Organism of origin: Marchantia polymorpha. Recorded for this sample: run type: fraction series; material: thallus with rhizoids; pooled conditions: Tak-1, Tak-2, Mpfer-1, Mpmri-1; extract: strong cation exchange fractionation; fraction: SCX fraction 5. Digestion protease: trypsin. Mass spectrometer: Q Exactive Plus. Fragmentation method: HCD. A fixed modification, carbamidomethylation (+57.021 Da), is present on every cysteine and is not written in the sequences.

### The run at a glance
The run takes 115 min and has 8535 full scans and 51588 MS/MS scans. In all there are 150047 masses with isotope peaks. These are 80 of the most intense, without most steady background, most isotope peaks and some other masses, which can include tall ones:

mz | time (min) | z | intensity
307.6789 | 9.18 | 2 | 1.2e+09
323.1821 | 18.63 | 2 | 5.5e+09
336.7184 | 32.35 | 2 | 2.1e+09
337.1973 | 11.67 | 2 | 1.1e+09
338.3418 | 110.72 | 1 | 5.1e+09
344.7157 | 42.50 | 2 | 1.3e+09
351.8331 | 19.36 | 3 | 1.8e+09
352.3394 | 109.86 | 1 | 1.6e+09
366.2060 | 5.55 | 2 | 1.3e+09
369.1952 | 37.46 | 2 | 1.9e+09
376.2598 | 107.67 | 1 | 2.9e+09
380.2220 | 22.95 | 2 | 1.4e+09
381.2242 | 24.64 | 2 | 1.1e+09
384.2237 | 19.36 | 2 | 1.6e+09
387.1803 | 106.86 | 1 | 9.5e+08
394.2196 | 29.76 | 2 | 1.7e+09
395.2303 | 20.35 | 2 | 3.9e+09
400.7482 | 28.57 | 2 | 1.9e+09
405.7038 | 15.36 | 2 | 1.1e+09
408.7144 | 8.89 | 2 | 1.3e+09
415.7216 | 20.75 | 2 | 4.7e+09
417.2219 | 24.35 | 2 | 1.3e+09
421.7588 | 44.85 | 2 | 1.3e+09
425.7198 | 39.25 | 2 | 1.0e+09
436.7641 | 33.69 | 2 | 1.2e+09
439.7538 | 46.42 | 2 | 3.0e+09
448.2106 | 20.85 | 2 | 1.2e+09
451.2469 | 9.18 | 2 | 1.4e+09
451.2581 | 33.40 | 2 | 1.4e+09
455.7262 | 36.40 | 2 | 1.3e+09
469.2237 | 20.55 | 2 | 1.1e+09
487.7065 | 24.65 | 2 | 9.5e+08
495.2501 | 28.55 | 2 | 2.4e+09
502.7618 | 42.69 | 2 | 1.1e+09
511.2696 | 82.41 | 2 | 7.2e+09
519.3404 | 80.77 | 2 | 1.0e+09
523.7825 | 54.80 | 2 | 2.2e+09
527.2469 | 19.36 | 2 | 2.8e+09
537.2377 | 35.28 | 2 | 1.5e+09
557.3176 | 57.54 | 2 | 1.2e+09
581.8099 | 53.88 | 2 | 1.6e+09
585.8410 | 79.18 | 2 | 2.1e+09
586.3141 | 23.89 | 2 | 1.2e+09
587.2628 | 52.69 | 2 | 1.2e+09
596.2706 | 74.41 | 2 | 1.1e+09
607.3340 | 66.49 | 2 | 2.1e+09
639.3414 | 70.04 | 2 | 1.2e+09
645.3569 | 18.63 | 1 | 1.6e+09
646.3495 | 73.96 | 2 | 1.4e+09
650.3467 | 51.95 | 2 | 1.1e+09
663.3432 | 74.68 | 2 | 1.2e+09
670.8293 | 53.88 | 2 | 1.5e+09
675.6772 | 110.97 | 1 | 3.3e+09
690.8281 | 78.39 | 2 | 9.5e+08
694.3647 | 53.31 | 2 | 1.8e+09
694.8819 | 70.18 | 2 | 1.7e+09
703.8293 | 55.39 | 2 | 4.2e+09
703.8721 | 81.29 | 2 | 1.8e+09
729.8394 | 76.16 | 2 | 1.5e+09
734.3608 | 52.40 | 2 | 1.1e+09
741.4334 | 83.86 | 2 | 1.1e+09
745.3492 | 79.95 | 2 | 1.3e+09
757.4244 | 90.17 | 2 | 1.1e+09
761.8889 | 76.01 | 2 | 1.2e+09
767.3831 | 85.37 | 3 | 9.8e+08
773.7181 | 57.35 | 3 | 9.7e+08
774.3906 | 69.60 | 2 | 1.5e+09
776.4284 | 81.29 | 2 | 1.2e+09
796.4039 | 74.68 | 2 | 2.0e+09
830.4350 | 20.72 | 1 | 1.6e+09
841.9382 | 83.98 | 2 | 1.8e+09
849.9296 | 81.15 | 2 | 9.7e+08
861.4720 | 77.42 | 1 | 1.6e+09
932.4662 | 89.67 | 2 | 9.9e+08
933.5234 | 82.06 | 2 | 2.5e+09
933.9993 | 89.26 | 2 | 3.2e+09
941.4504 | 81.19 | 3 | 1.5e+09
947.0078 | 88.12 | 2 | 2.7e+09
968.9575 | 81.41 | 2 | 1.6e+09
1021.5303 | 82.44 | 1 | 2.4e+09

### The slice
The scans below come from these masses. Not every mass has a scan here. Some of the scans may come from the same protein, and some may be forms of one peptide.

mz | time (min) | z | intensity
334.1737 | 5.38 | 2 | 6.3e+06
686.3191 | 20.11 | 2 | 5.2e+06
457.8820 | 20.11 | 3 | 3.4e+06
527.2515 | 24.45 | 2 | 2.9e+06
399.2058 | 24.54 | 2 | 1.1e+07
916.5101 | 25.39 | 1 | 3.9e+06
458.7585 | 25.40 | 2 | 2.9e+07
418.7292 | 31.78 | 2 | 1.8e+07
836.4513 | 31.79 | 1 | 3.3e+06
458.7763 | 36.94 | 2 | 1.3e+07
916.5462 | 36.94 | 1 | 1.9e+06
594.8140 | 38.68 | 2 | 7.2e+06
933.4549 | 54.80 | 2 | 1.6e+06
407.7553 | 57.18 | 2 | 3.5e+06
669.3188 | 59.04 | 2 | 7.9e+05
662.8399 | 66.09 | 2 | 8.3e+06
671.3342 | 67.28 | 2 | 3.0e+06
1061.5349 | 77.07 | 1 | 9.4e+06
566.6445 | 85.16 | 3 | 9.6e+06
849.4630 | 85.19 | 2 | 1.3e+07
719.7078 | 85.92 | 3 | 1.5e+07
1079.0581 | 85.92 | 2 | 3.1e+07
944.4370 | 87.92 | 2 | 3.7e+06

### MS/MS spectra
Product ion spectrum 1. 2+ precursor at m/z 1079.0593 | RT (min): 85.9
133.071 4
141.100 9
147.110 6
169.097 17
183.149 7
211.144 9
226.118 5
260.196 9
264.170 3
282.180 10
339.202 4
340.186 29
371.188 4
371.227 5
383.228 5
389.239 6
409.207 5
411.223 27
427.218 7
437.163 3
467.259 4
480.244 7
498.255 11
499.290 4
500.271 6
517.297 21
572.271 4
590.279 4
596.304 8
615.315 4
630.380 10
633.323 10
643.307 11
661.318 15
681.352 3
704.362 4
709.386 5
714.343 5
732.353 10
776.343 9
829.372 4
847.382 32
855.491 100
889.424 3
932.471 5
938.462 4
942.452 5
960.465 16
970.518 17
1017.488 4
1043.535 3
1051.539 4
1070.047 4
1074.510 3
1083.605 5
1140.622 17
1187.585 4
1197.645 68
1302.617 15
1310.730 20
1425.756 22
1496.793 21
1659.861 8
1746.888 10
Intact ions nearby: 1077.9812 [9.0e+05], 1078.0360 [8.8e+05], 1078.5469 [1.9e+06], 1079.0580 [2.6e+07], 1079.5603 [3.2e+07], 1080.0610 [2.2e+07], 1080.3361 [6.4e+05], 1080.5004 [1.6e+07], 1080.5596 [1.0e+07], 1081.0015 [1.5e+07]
Fragment annotation: a2 (141.100), y1 (147.110), b2 (169.097), PL-CO internal (183.149), PL internal (211.144), PQ internal (226.118), y2 (260.196), b3-H2O (264.170), b3 (282.180), PQI internal (339.202), PLE internal (340.186), y3-H2O (371.227), a4 (383.228), y3 (389.239), b4 (411.223), PLES internal (427.218), SYAD internal (437.163), PQIQ internal (467.259), b5-H2O (480.244), b5 (498.255), y4-H2O (499.290), y4-NH3 (500.271), y4 (517.297), PLESY internal (590.279), PQIQE internal (596.304), y5 (630.380), a6 (633.323), b6-H2O (643.307), b6 (661.318), a7 (704.362), PQIQEI internal (709.386), b7-H2O (714.343), b7 (732.353), b8-H2O (829.372), b8 (847.382), y7 (855.491), a9 (932.471), y17^2+ (938.462), b9-H2O (942.452), b9 (960.465), y8 (970.518), b10 (1017.488), y19^2+ (1043.535), precursor-H2O^2+ (1070.047), b11 (1074.510), y9 (1083.605), y10 (1140.622), b12 (1187.585), y11 (1197.645), b13 (1302.617), y12 (1310.730), y13 (1425.756), y14 (1496.793), y15 (1659.861), y16 (1746.888)
What it could be:
1. APLESYADIGGLDPQIQEIK (99%)

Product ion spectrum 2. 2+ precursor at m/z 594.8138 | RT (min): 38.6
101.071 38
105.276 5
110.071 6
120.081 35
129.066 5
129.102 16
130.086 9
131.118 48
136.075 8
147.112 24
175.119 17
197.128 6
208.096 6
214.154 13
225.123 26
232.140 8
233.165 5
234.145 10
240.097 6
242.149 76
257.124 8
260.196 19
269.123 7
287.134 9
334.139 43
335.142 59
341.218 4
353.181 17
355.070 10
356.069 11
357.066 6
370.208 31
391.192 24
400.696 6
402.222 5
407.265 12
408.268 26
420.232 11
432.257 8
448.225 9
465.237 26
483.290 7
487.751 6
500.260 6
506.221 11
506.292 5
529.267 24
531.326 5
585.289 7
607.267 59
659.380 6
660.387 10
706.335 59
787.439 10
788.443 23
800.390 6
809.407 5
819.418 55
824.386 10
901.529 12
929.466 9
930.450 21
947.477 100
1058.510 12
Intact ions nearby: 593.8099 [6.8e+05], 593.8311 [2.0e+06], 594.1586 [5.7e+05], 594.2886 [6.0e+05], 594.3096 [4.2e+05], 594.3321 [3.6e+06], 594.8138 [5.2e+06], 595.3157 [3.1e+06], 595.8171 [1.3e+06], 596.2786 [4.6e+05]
Fragment annotation: immonium Q (101.071), y1 (175.119), a2 (214.154), b2-NH3 (225.123), b2 (242.149), QQ internal (257.124), y2-NH3 (287.134), QLV internal (341.218), b3-NH3 (353.181), b3 (370.208), y3 (391.192), y8-H2O^2+ (465.237), b4 (483.290), y4 (506.221), y9-H2O^2+ (529.267), y5 (607.267), y6 (706.335), y7 (819.418), y8-H2O (929.466), y8-NH3 (930.450), y8 (947.477), y9-NH3 (1058.510)
What it could be:
1. LQQLVTDSER (99%)

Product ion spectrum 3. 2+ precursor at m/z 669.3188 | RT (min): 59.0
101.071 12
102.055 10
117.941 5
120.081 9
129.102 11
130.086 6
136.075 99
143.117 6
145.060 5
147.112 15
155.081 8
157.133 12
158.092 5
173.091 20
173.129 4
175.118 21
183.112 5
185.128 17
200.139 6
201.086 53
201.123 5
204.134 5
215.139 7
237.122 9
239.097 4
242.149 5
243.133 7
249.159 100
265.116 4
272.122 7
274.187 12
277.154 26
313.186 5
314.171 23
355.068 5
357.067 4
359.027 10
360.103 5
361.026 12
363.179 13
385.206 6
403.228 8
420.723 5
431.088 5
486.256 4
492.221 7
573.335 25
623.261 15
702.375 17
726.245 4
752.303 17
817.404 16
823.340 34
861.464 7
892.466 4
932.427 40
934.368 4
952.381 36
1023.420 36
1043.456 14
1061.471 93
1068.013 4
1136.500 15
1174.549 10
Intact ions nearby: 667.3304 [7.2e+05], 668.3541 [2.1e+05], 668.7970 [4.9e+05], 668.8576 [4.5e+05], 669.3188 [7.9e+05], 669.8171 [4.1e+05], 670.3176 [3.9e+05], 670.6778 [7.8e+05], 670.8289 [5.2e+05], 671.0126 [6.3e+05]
Fragment annotation: immonium E (102.055), immonium Y (136.075), y1-NH3 (158.092), y1 (175.118), LE-CO internal (215.139), LE internal (243.133), a2 (249.159), y2 (274.187), b2 (277.154), EDD internal (360.103), y3 (403.228), y5 (573.335), y6 (702.375), y7 (817.404), y8 (932.427), y9-H2O (1043.456), y9 (1061.471), y10 (1174.549)
What it could be:
1. YLEDDEGLEVR (90%)

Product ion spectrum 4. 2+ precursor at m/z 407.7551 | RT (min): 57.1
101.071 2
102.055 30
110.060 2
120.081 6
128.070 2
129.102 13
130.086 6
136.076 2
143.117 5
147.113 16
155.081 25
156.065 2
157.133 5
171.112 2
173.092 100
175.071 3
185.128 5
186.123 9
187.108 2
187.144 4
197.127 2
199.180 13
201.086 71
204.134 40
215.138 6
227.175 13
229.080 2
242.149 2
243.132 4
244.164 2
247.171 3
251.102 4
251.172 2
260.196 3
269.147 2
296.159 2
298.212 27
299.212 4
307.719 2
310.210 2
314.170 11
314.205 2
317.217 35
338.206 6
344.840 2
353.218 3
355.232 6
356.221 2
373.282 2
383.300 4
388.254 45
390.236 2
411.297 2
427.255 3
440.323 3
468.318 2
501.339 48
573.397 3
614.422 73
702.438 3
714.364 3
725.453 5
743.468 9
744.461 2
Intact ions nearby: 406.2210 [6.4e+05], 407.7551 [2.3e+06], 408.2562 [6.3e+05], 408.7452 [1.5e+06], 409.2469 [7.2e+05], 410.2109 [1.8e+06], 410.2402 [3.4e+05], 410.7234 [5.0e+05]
Fragment annotation: immonium E (102.055), y1-H2O (129.102), y1-NH3 (130.086), LG-CO internal (143.117), y1 (147.113), LA-CO internal (157.133), LG internal (171.112), a2 (173.092), LA internal (185.128), y2-H2O (186.123), y2-NH3 (187.108), LL-CO internal (199.180), b2 (201.086), y2 (204.134), EL-CO internal (215.138), LL internal (227.175), ALG internal (242.149), EL internal (243.132), y5^2+ (251.172), b3-H2O (296.159), LLA internal (298.212), b3 (314.170), y3 (317.217), LALG internal (355.232), y4 (388.254), LLAL internal (411.297), b4 (427.255), y5 (501.339), y6 (614.422), y7-H2O (725.453), y7 (743.468)
What it could be:
1. AELLALGK (99%)

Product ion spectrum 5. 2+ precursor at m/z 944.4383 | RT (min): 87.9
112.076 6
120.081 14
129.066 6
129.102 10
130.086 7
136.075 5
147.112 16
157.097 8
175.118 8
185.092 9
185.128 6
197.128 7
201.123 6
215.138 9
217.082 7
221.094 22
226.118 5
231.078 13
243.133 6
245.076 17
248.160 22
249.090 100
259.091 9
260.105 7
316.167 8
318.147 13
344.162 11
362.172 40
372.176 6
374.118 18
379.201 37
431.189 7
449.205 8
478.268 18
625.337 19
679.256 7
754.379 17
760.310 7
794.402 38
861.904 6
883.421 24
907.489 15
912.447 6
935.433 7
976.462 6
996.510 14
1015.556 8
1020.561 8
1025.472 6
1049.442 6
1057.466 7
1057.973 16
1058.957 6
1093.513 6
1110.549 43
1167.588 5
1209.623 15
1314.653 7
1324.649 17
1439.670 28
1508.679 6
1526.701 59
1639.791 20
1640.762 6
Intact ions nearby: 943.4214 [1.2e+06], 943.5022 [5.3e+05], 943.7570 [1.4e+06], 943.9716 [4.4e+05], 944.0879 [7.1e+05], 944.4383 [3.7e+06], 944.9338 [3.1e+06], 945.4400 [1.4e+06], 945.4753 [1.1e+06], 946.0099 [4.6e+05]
Fragment annotation: immonium F (120.081), y1-H2O (129.102), y1-NH3 (130.086), y1 (147.112), b2-CH4SO (185.092), TL-H2O internal (197.128), LS internal (201.123), TL internal (215.138), a2 (221.094), b2-H2O (231.078), LE internal (243.133), y2 (248.160), b2 (249.090), EE internal (259.091), b3-H2O (344.162), b3 (362.172), LEE internal (372.176), y3 (379.201), b4 (449.205), y4 (478.268), y5 (625.337), b6 (679.256), y6 (754.379), b7-H2O (760.310), y7 (883.421), precursor-H2O^2+ (935.433), y8 (996.510), y9-NH3 (1093.513), y9 (1110.549), y10 (1209.623), y11 (1324.649), y12 (1439.670), y13-H2O (1508.679), y13 (1526.701), y14 (1639.791)
What it could be:
1. M[+15.9949]TLSDDVNLEEFVMTK (99%)

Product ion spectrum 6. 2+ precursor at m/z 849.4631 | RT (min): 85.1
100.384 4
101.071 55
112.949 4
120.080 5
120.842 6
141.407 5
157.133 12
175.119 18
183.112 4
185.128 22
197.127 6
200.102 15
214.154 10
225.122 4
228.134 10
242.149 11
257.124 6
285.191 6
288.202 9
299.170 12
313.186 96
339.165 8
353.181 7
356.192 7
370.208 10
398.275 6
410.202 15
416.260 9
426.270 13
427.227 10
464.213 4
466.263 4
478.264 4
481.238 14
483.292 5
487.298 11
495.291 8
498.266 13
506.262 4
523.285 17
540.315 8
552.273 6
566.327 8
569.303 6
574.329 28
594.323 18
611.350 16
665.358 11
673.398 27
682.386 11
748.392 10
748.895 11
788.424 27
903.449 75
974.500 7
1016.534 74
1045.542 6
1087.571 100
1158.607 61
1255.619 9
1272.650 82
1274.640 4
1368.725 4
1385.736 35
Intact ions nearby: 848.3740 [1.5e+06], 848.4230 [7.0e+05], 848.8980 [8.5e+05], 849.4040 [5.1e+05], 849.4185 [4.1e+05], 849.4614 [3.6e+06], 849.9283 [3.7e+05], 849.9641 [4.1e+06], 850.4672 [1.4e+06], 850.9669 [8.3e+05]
Fragment annotation: immonium Q (101.071), a2 (157.133), y1 (175.119), b2 (185.128), AQ internal (200.102), QL-CO internal (214.154), LN internal (228.134), QL internal (242.149), NAA internal (257.124), a3 (285.191), y2 (288.202), LNA internal (299.170), b3 (313.186), QLN internal (356.192), LNAA internal (370.208), a4 (398.275), y3 (416.260), b4 (426.270), AQLN internal (427.227), y4 (487.298), b5-NH3 (523.285), b5 (540.315), y5 (574.329), b6-NH3 (594.323), b6 (611.350), b7-NH3 (665.358), y6 (673.398), b7 (682.386), y14-H2O^2+ (748.392), y14-H2O^2+ isotope (748.895), y7 (788.424), y8 (903.449), y9 (1016.534), y10 (1087.571), y11 (1158.607), y12-NH3 (1255.619), y12 (1272.650), y13 (1385.736)
What it could be:
1. IAQLNAAIDDVSAQLR (99%)

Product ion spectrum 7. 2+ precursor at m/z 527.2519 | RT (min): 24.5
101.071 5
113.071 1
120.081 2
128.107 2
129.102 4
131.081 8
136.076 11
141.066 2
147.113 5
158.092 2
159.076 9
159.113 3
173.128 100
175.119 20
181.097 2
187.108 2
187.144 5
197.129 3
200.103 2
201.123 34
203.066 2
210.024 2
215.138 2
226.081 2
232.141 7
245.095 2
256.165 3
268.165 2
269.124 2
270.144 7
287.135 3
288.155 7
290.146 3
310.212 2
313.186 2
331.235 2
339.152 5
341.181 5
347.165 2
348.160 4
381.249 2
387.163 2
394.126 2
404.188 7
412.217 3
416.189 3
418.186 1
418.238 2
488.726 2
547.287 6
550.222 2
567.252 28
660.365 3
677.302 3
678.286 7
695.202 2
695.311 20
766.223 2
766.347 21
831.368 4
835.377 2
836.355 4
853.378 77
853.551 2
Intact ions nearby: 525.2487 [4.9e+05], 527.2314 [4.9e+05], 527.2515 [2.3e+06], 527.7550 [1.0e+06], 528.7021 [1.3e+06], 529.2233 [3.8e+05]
Fragment annotation: immonium Q (101.071), SA-CO internal (131.081), immonium Y (136.076), SA-H2O internal (141.066), y1-NH3 (158.092), SA internal (159.076), a2 (173.128), y1 (175.119), AQ internal (200.103), b2 (201.123), SAQ-H2O internal (269.124), b3-H2O (270.144), SAQ internal (287.135), b3 (288.155), y2 (290.146), y5-H2O^2+ (339.152), b4-H2O (341.181), y5^2+ (348.160), y3-NH3 (387.163), y3 (404.188), y7-H2O^2+ (418.186), y4-NH3 (550.222), y4 (567.252), y5-H2O (677.302), y5-NH3 (678.286), y5 (695.311), y6 (766.347), y7-NH3 (836.355), y7 (853.378)
What it could be:
1. SLSAQYNDR (99%)

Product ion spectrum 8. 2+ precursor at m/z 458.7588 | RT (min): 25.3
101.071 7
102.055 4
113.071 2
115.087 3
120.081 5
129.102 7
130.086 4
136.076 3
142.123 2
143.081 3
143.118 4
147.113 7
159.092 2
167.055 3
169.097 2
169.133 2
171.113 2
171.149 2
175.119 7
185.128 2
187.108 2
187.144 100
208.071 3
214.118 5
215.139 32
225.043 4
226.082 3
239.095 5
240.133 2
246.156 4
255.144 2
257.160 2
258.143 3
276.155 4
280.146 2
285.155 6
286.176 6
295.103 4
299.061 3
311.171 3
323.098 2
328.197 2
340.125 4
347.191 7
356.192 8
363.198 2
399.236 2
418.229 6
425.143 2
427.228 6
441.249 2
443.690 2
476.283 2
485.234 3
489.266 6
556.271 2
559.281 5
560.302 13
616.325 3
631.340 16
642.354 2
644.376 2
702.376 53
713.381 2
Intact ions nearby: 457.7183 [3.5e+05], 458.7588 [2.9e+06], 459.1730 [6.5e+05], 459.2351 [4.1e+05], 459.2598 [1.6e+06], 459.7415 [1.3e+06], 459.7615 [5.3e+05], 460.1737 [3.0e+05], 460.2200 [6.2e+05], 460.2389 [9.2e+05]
Fragment annotation: immonium E (102.055), AA-CO internal (115.087), y1-H2O (129.102), y1-NH3 (130.086), AA internal (143.081), y1 (147.113), LA internal (185.128), a2 (187.144), AAA internal (214.118), b2 (215.139), y2-H2O (258.143), y2 (276.155), AAAA internal (285.155), b3 (286.176), y3 (347.191), y4 (418.229), y5 (489.266), y6 (560.302), y7 (631.340), y8 (702.376)
What it could be:
1. TLAAAAAAEK (99%)

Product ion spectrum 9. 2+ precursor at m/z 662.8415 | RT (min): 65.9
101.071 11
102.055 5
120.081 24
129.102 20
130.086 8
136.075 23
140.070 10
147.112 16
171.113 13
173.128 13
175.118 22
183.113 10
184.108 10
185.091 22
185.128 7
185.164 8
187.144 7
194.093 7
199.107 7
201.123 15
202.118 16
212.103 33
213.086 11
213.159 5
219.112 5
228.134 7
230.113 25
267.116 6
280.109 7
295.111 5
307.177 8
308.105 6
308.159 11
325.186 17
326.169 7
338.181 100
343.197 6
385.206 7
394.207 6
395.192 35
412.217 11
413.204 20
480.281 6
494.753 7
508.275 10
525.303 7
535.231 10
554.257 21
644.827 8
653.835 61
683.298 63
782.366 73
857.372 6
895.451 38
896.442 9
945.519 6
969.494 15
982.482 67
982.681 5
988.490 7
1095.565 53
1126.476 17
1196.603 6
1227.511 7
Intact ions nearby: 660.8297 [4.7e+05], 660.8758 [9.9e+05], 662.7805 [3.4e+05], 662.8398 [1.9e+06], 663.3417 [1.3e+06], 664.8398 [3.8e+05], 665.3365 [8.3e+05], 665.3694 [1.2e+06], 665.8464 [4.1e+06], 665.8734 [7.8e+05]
Fragment annotation: a1 (101.071), immonium E (102.055), immonium Y (136.075), LS-CO internal (173.128), y1 (175.118), LS-H2O internal (183.113), LV-CO internal (185.164), LS internal (201.123), a2 (202.118), b2-H2O (212.103), b2-NH3 (213.086), LV internal (213.159), b2 (230.113), b3-H2O (325.186), b3-NH3 (326.169), y2 (338.181), b3 (343.197), b4-H2O (412.217), b4-NH3 (413.204), b5-H2O (525.303), y4 (554.257), precursor-H2O^2+ (653.835), y5 (683.298), y6 (782.366), y7 (895.451), b9-H2O (969.494), y8 (982.482), y9 (1095.565), y10 (1196.603)
What it could be:
1. QTLSLVETDYR (99%)

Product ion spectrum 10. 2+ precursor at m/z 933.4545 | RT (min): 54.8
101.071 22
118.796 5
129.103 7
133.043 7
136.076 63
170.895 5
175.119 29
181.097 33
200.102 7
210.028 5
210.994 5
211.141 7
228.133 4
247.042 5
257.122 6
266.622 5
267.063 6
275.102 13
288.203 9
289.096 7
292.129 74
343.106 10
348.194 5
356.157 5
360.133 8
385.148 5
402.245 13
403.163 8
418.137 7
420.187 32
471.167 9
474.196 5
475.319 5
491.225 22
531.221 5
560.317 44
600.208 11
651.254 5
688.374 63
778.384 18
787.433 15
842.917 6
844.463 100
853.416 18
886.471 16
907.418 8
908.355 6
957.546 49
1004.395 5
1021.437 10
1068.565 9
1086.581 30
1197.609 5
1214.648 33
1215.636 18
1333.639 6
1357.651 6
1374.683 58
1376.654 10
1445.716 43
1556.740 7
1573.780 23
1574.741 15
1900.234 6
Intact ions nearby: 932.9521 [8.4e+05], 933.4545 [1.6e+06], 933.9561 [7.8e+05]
Fragment annotation: immonium Q (101.071), immonium C(cam) (133.043), immonium Y (136.076), y1 (175.119), QA internal (200.102), VQ internal (228.133), QQ internal (257.122), b2-NH3 (275.102), y2 (288.203), CQ internal (289.096), b2 (292.129), QAC internal (360.133), y3 (402.245), b3-NH3 (403.163), CQE internal (418.137), b3 (420.187), b4-NH3 (474.196), b4 (491.225), CQEL internal (531.221), y5 (560.317), b5 (651.254), y6 (688.374), y14-H2O^2+ (778.384), y8 (844.463), b7 (908.355), y9 (957.546), b8 (1021.437), y10 (1086.581), y11 (1214.648), y12-NH3 (1357.651), y12 (1374.683), y13 (1445.716), y14-NH3 (1556.740), y14 (1573.780)
What it could be:
1. YQQACQELGVQGTNIR isolated at M+1 (99%)

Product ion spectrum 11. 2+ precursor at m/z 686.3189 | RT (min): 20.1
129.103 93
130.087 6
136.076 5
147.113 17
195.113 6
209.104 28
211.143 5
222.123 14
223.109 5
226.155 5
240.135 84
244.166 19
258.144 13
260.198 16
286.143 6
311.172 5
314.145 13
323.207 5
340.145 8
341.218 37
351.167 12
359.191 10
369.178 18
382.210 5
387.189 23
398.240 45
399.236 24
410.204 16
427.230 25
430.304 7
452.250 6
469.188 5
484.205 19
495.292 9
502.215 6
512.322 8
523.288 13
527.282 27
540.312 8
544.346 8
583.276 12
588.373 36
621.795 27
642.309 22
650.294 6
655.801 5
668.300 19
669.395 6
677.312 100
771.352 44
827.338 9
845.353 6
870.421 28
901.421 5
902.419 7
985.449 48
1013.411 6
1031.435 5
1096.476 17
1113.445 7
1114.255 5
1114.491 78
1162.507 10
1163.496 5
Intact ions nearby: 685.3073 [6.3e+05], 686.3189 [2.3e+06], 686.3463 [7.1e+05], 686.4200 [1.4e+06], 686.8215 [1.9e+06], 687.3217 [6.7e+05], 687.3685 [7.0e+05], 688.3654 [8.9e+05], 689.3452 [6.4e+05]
Fragment annotation: y1-H2O (129.103), y1-NH3 (130.087), y1 (147.113), PP internal (195.113), y2-H2O (226.155), b2-H2O (240.135), y2 (244.166), b2 (258.144), y3-H2O (323.207), y3 (341.218), a3 (359.191), b3-H2O (369.178), b3 (387.189), y4 (398.240), b4-H2O (484.205), b4 (502.215), y5 (527.282), b5-H2O (583.276), y11^2+ (621.795), y6 (642.309), precursor-H2O^2+ (677.312), y7 (771.352), b7-H2O (827.338), b7 (845.353), y8 (870.421), y9 (985.449), b9-H2O (1013.411), y10-H2O (1096.476), y10 (1114.491)
What it could be:
1. EKEDVEDEGPPK (99%)

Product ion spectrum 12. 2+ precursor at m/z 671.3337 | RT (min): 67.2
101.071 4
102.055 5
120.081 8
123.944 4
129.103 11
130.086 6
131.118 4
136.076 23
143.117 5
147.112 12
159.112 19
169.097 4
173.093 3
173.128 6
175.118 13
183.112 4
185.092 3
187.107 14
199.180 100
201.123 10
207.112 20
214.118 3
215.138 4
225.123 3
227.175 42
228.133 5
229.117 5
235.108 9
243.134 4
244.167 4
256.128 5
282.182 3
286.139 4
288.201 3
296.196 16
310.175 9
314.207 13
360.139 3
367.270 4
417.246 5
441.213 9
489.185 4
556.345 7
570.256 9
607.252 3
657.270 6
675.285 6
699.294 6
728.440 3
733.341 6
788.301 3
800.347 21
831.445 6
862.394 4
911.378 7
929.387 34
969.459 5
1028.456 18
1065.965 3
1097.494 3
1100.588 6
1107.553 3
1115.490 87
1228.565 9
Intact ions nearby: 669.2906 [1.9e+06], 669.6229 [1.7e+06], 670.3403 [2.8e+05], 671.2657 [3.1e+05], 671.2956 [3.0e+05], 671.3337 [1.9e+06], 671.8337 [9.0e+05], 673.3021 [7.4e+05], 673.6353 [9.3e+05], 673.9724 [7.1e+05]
Fragment annotation: immonium E (102.055), y1-H2O (129.103), y1-NH3 (130.086), immonium Y (136.076), y1 (147.112), SV-CO internal (159.112), SV-H2O internal (169.097), LS-CO internal (173.128), LS-H2O internal (183.112), SV internal (187.107), a2 (199.180), LS internal (201.123), b2 (227.175), VE internal (229.117), b3-H2O (296.196), y2 (310.175), b3 (314.207), ETE internal (360.139), y3 (441.213), y4 (570.256), y5 (699.294), y6 (800.347), y7-H2O (911.378), y7 (929.387), y8 (1028.456), y9 (1115.490), y10 (1228.565)
What it could be:
1. LLSVETEEMYK (99%)

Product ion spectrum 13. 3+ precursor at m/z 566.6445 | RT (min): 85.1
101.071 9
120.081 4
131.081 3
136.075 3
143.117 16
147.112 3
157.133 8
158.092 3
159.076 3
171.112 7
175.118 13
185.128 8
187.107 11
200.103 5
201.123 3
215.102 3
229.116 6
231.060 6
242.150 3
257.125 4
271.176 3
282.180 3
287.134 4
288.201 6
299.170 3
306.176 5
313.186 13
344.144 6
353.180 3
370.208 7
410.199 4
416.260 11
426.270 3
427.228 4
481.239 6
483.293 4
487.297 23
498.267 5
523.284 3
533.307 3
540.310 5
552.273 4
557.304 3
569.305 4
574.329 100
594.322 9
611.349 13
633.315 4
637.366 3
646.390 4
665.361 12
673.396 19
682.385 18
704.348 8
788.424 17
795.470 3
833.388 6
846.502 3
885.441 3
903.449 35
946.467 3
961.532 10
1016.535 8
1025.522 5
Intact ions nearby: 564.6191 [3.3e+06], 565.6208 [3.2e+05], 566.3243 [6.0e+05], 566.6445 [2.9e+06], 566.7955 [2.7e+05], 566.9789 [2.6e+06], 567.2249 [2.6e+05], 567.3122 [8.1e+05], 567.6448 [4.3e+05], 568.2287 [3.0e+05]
The same neutral mass as scan 6, in a different charge state and at about the same time. Recurring here: that scan's y2, y3, y4, y5, y6, y7, y8 and y9.
Fragment annotation: immonium Q (101.071), SA-CO internal (131.081), a2 (157.133), y1-NH3 (158.092), SA internal (159.076), y1 (175.118), b2 (185.128), VS internal (187.107), AQ internal (200.103), ID-CO internal (201.123), DV internal (215.102), ID internal (229.116), DD internal (231.060), QL internal (242.150), NAA internal (257.125), y2-NH3 (271.176), SAQ internal (287.134), y2 (288.201), LNA internal (299.170), b3 (313.186), IDD internal (344.144), LNAA internal (370.208), y3 (416.260), b4 (426.270), AQLN internal (427.228), y4 (487.297), b5-NH3 (523.284), b5 (540.310), y5-NH3 (557.304), y5 (574.329), b6-NH3 (594.322), b6 (611.349), b7-NH3 (665.361), y6 (673.396), b7 (682.385), y7 (788.424), b8 (795.470), y8-H2O (885.441), y8 (903.449), y9 (1016.535), b10 (1025.522)
What it could be:
1. IAQLNAAIDDVSAQLR (99%)

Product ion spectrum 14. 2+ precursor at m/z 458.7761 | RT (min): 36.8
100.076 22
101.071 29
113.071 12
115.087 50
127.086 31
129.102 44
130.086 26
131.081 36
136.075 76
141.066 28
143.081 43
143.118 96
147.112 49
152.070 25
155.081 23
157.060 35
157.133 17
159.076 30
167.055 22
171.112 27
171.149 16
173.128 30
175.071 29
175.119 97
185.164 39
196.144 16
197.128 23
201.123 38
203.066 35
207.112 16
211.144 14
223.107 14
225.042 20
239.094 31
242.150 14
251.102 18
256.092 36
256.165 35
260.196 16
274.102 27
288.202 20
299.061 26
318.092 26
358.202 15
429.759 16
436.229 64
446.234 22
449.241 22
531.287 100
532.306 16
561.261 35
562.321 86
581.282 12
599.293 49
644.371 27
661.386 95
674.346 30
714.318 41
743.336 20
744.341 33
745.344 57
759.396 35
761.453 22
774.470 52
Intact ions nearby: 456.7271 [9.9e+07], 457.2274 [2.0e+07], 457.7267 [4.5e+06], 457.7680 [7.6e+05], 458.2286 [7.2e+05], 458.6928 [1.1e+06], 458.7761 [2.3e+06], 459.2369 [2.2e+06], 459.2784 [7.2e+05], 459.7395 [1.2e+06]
Fragment annotation: a2 (115.087), y1-H2O (129.102), y1-NH3 (130.086), b2 (143.081), y1 (147.112), b3 (256.165), y2 (260.196), y5 (562.321), y6 (661.386), y7 (774.470)
What it could be:
1. AALVSNTLK (85%)
Apparently also in the isolation window: SDDYGFGR (2+, m/z 458.69): y1 (175.119), b2 (203.066), b3 (318.092), y4 (436.229), y5 (599.293), y6 (714.318)

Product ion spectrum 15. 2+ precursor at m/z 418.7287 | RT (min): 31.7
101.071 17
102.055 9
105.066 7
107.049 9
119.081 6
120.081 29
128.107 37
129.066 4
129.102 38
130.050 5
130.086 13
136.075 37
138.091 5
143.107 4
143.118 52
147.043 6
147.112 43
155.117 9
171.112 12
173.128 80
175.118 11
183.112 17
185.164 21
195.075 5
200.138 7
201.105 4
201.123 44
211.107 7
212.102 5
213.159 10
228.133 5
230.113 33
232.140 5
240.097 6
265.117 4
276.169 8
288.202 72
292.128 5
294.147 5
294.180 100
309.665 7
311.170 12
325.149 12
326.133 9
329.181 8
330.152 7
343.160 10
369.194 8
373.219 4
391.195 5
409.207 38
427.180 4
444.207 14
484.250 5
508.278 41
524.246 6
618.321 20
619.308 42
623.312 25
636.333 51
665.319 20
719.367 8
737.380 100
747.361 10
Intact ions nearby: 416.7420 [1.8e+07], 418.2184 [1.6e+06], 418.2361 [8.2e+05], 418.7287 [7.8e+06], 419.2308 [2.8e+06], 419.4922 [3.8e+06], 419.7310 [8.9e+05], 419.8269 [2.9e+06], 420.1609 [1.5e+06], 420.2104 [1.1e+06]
Fragment annotation: immonium Q (101.071), immonium F (120.081), y1-H2O (129.102), y1-NH3 (130.086), y1 (147.112), a2 (173.128), b2-H2O (183.112), QV-CO internal (200.138), b2 (201.123), TQ-H2O internal (212.102), QV internal (228.133), TQ internal (230.113), y2-H2O (276.169), y2 (294.180), y5-H2O^2+ (309.665), b3-H2O (311.170), b3 (329.181), QVD internal (343.160), y6^2+ (369.194), y3-H2O (391.195), y3 (409.207), TQVD internal (444.207), y4 (508.278), y5-H2O (618.321), y5-NH3 (619.308), y5 (636.333), y6-H2O (719.367), y6 (737.380)
What it could be:
1. VTQVDFK (99%)

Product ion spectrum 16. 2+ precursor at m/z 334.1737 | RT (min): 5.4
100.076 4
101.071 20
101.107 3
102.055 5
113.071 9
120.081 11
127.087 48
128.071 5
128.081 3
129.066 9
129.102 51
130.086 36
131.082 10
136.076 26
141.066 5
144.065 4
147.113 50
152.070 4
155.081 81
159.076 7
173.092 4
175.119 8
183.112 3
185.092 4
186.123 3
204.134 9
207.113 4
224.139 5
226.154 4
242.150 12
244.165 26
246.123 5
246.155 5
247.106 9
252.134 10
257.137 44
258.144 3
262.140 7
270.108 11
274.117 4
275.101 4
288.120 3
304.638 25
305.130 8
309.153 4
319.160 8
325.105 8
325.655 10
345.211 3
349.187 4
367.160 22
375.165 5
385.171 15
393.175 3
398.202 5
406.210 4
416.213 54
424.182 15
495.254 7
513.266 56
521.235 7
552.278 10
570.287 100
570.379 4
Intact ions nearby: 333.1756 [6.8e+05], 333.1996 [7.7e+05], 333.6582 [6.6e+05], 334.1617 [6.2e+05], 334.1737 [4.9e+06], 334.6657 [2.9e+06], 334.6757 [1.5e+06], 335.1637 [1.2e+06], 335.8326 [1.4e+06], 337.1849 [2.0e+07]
Fragment annotation: immonium K (101.107), a2 (127.087), y1-H2O (129.102), y1-NH3 (130.086), y1 (147.113), b2 (155.081), a3 (224.139), b3 (252.134), y5^2+ (257.137), y2 (262.140), PGD internal (270.108), GPPG internal (309.153), y3 (319.160), b4 (349.187), PPGD internal (367.160), y4-H2O (398.202), b5 (406.210), y4 (416.213), y5-H2O (495.254), y5 (513.266), b6 (521.235), y6-H2O (552.278), y6 (570.287)
What it could be:
1. PGPPGDK (99%)

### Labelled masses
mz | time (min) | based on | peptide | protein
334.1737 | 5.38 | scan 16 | PGPPGDK | AAA+ ATPase domain-containing protein (A0A176WL91)
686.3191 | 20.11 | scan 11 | EKEDVEDEGPPK | Uncharacterized protein (A0AAF6AW17)
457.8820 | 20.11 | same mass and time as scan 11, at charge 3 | EKEDVEDEGPPK | Uncharacterized protein (A0AAF6AW17)
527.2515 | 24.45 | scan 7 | SLSAQYNDR | CDK5RAP3-like protein (A0A176VGC1)
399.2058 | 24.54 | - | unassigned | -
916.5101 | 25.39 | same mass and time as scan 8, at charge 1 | TLAAAAAAEK | Uncharacterized protein (A0AAF6AW17)
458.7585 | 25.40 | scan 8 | TLAAAAAAEK | Uncharacterized protein (A0AAF6AW17)
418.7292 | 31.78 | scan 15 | VTQVDFK | AAA+ ATPase domain-containing protein (A0A176WL91)
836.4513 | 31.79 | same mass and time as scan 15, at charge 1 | VTQVDFK | AAA+ ATPase domain-containing protein (A0A176WL91)
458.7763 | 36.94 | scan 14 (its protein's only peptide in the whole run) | AALVSNTLK | Elongin-C (A0A176VZN9) (rests on one peptide)
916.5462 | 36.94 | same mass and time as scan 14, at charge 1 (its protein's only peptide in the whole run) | AALVSNTLK | Elongin-C (A0A176VZN9) (rests on one peptide)
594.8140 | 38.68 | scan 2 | LQQLVTDSER | CDK5RAP3-like protein (A0A176VGC1)
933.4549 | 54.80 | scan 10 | YQQACQELGVQGTNIR isolated at M+1 | CDK5RAP3-like protein (A0A176VGC1)
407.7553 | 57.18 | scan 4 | AELLALGK | CDK5RAP3-like protein (A0A176VGC1)
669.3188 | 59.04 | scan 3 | YLEDDEGLEVR | Uncharacterized protein (A0AAF6AW17)
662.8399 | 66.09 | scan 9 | QTLSLVETDYR | CDK5RAP3-like protein (A0A176VGC1)
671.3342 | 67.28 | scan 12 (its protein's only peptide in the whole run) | LLSVETEEMYK | Large ribosomal subunit protein uL30m (A0AAF6BKG8) (rests on one peptide)
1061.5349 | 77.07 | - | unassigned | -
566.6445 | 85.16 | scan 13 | IAQLNAAIDDVSAQLR | Uncharacterized protein (A0AAF6AW17)
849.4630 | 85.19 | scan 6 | IAQLNAAIDDVSAQLR | Uncharacterized protein (A0AAF6AW17)
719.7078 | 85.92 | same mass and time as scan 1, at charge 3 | APLESYADIGGLDPQIQEIK | AAA+ ATPase domain-containing protein (A0A176WL91)
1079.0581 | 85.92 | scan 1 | APLESYADIGGLDPQIQEIK | AAA+ ATPase domain-containing protein (A0A176WL91)
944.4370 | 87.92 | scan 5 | M[+15.9949]TLSDDVNLEEFVMTK | AAA+ ATPase domain-containing protein (A0A176WL91)

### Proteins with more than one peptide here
- Scans 1, 5, 15 and 16: 4 peptides of AAA+ ATPase domain-containing protein (AXG93_1952s1040, A0A176WL91). These scans cover residues 12-18, 183-202, 376-391 and 418-424 of its 444 residues.
- Scans 2, 4, 7, 9 and 10: 5 peptides of CDK5RAP3-like protein (AXG93_1520s1330, A0A176VGC1). These scans cover residues 141-150, 166-189, 394-404 and 544-552 of its 567 residues.
- Scans 3, 6, 8, 11 and 13: 4 peptides of Uncharacterized protein (Mp_3g00860, A0AAF6AW17). These scans cover residues 106-127, 132-142 and 173-188 of its 208 residues.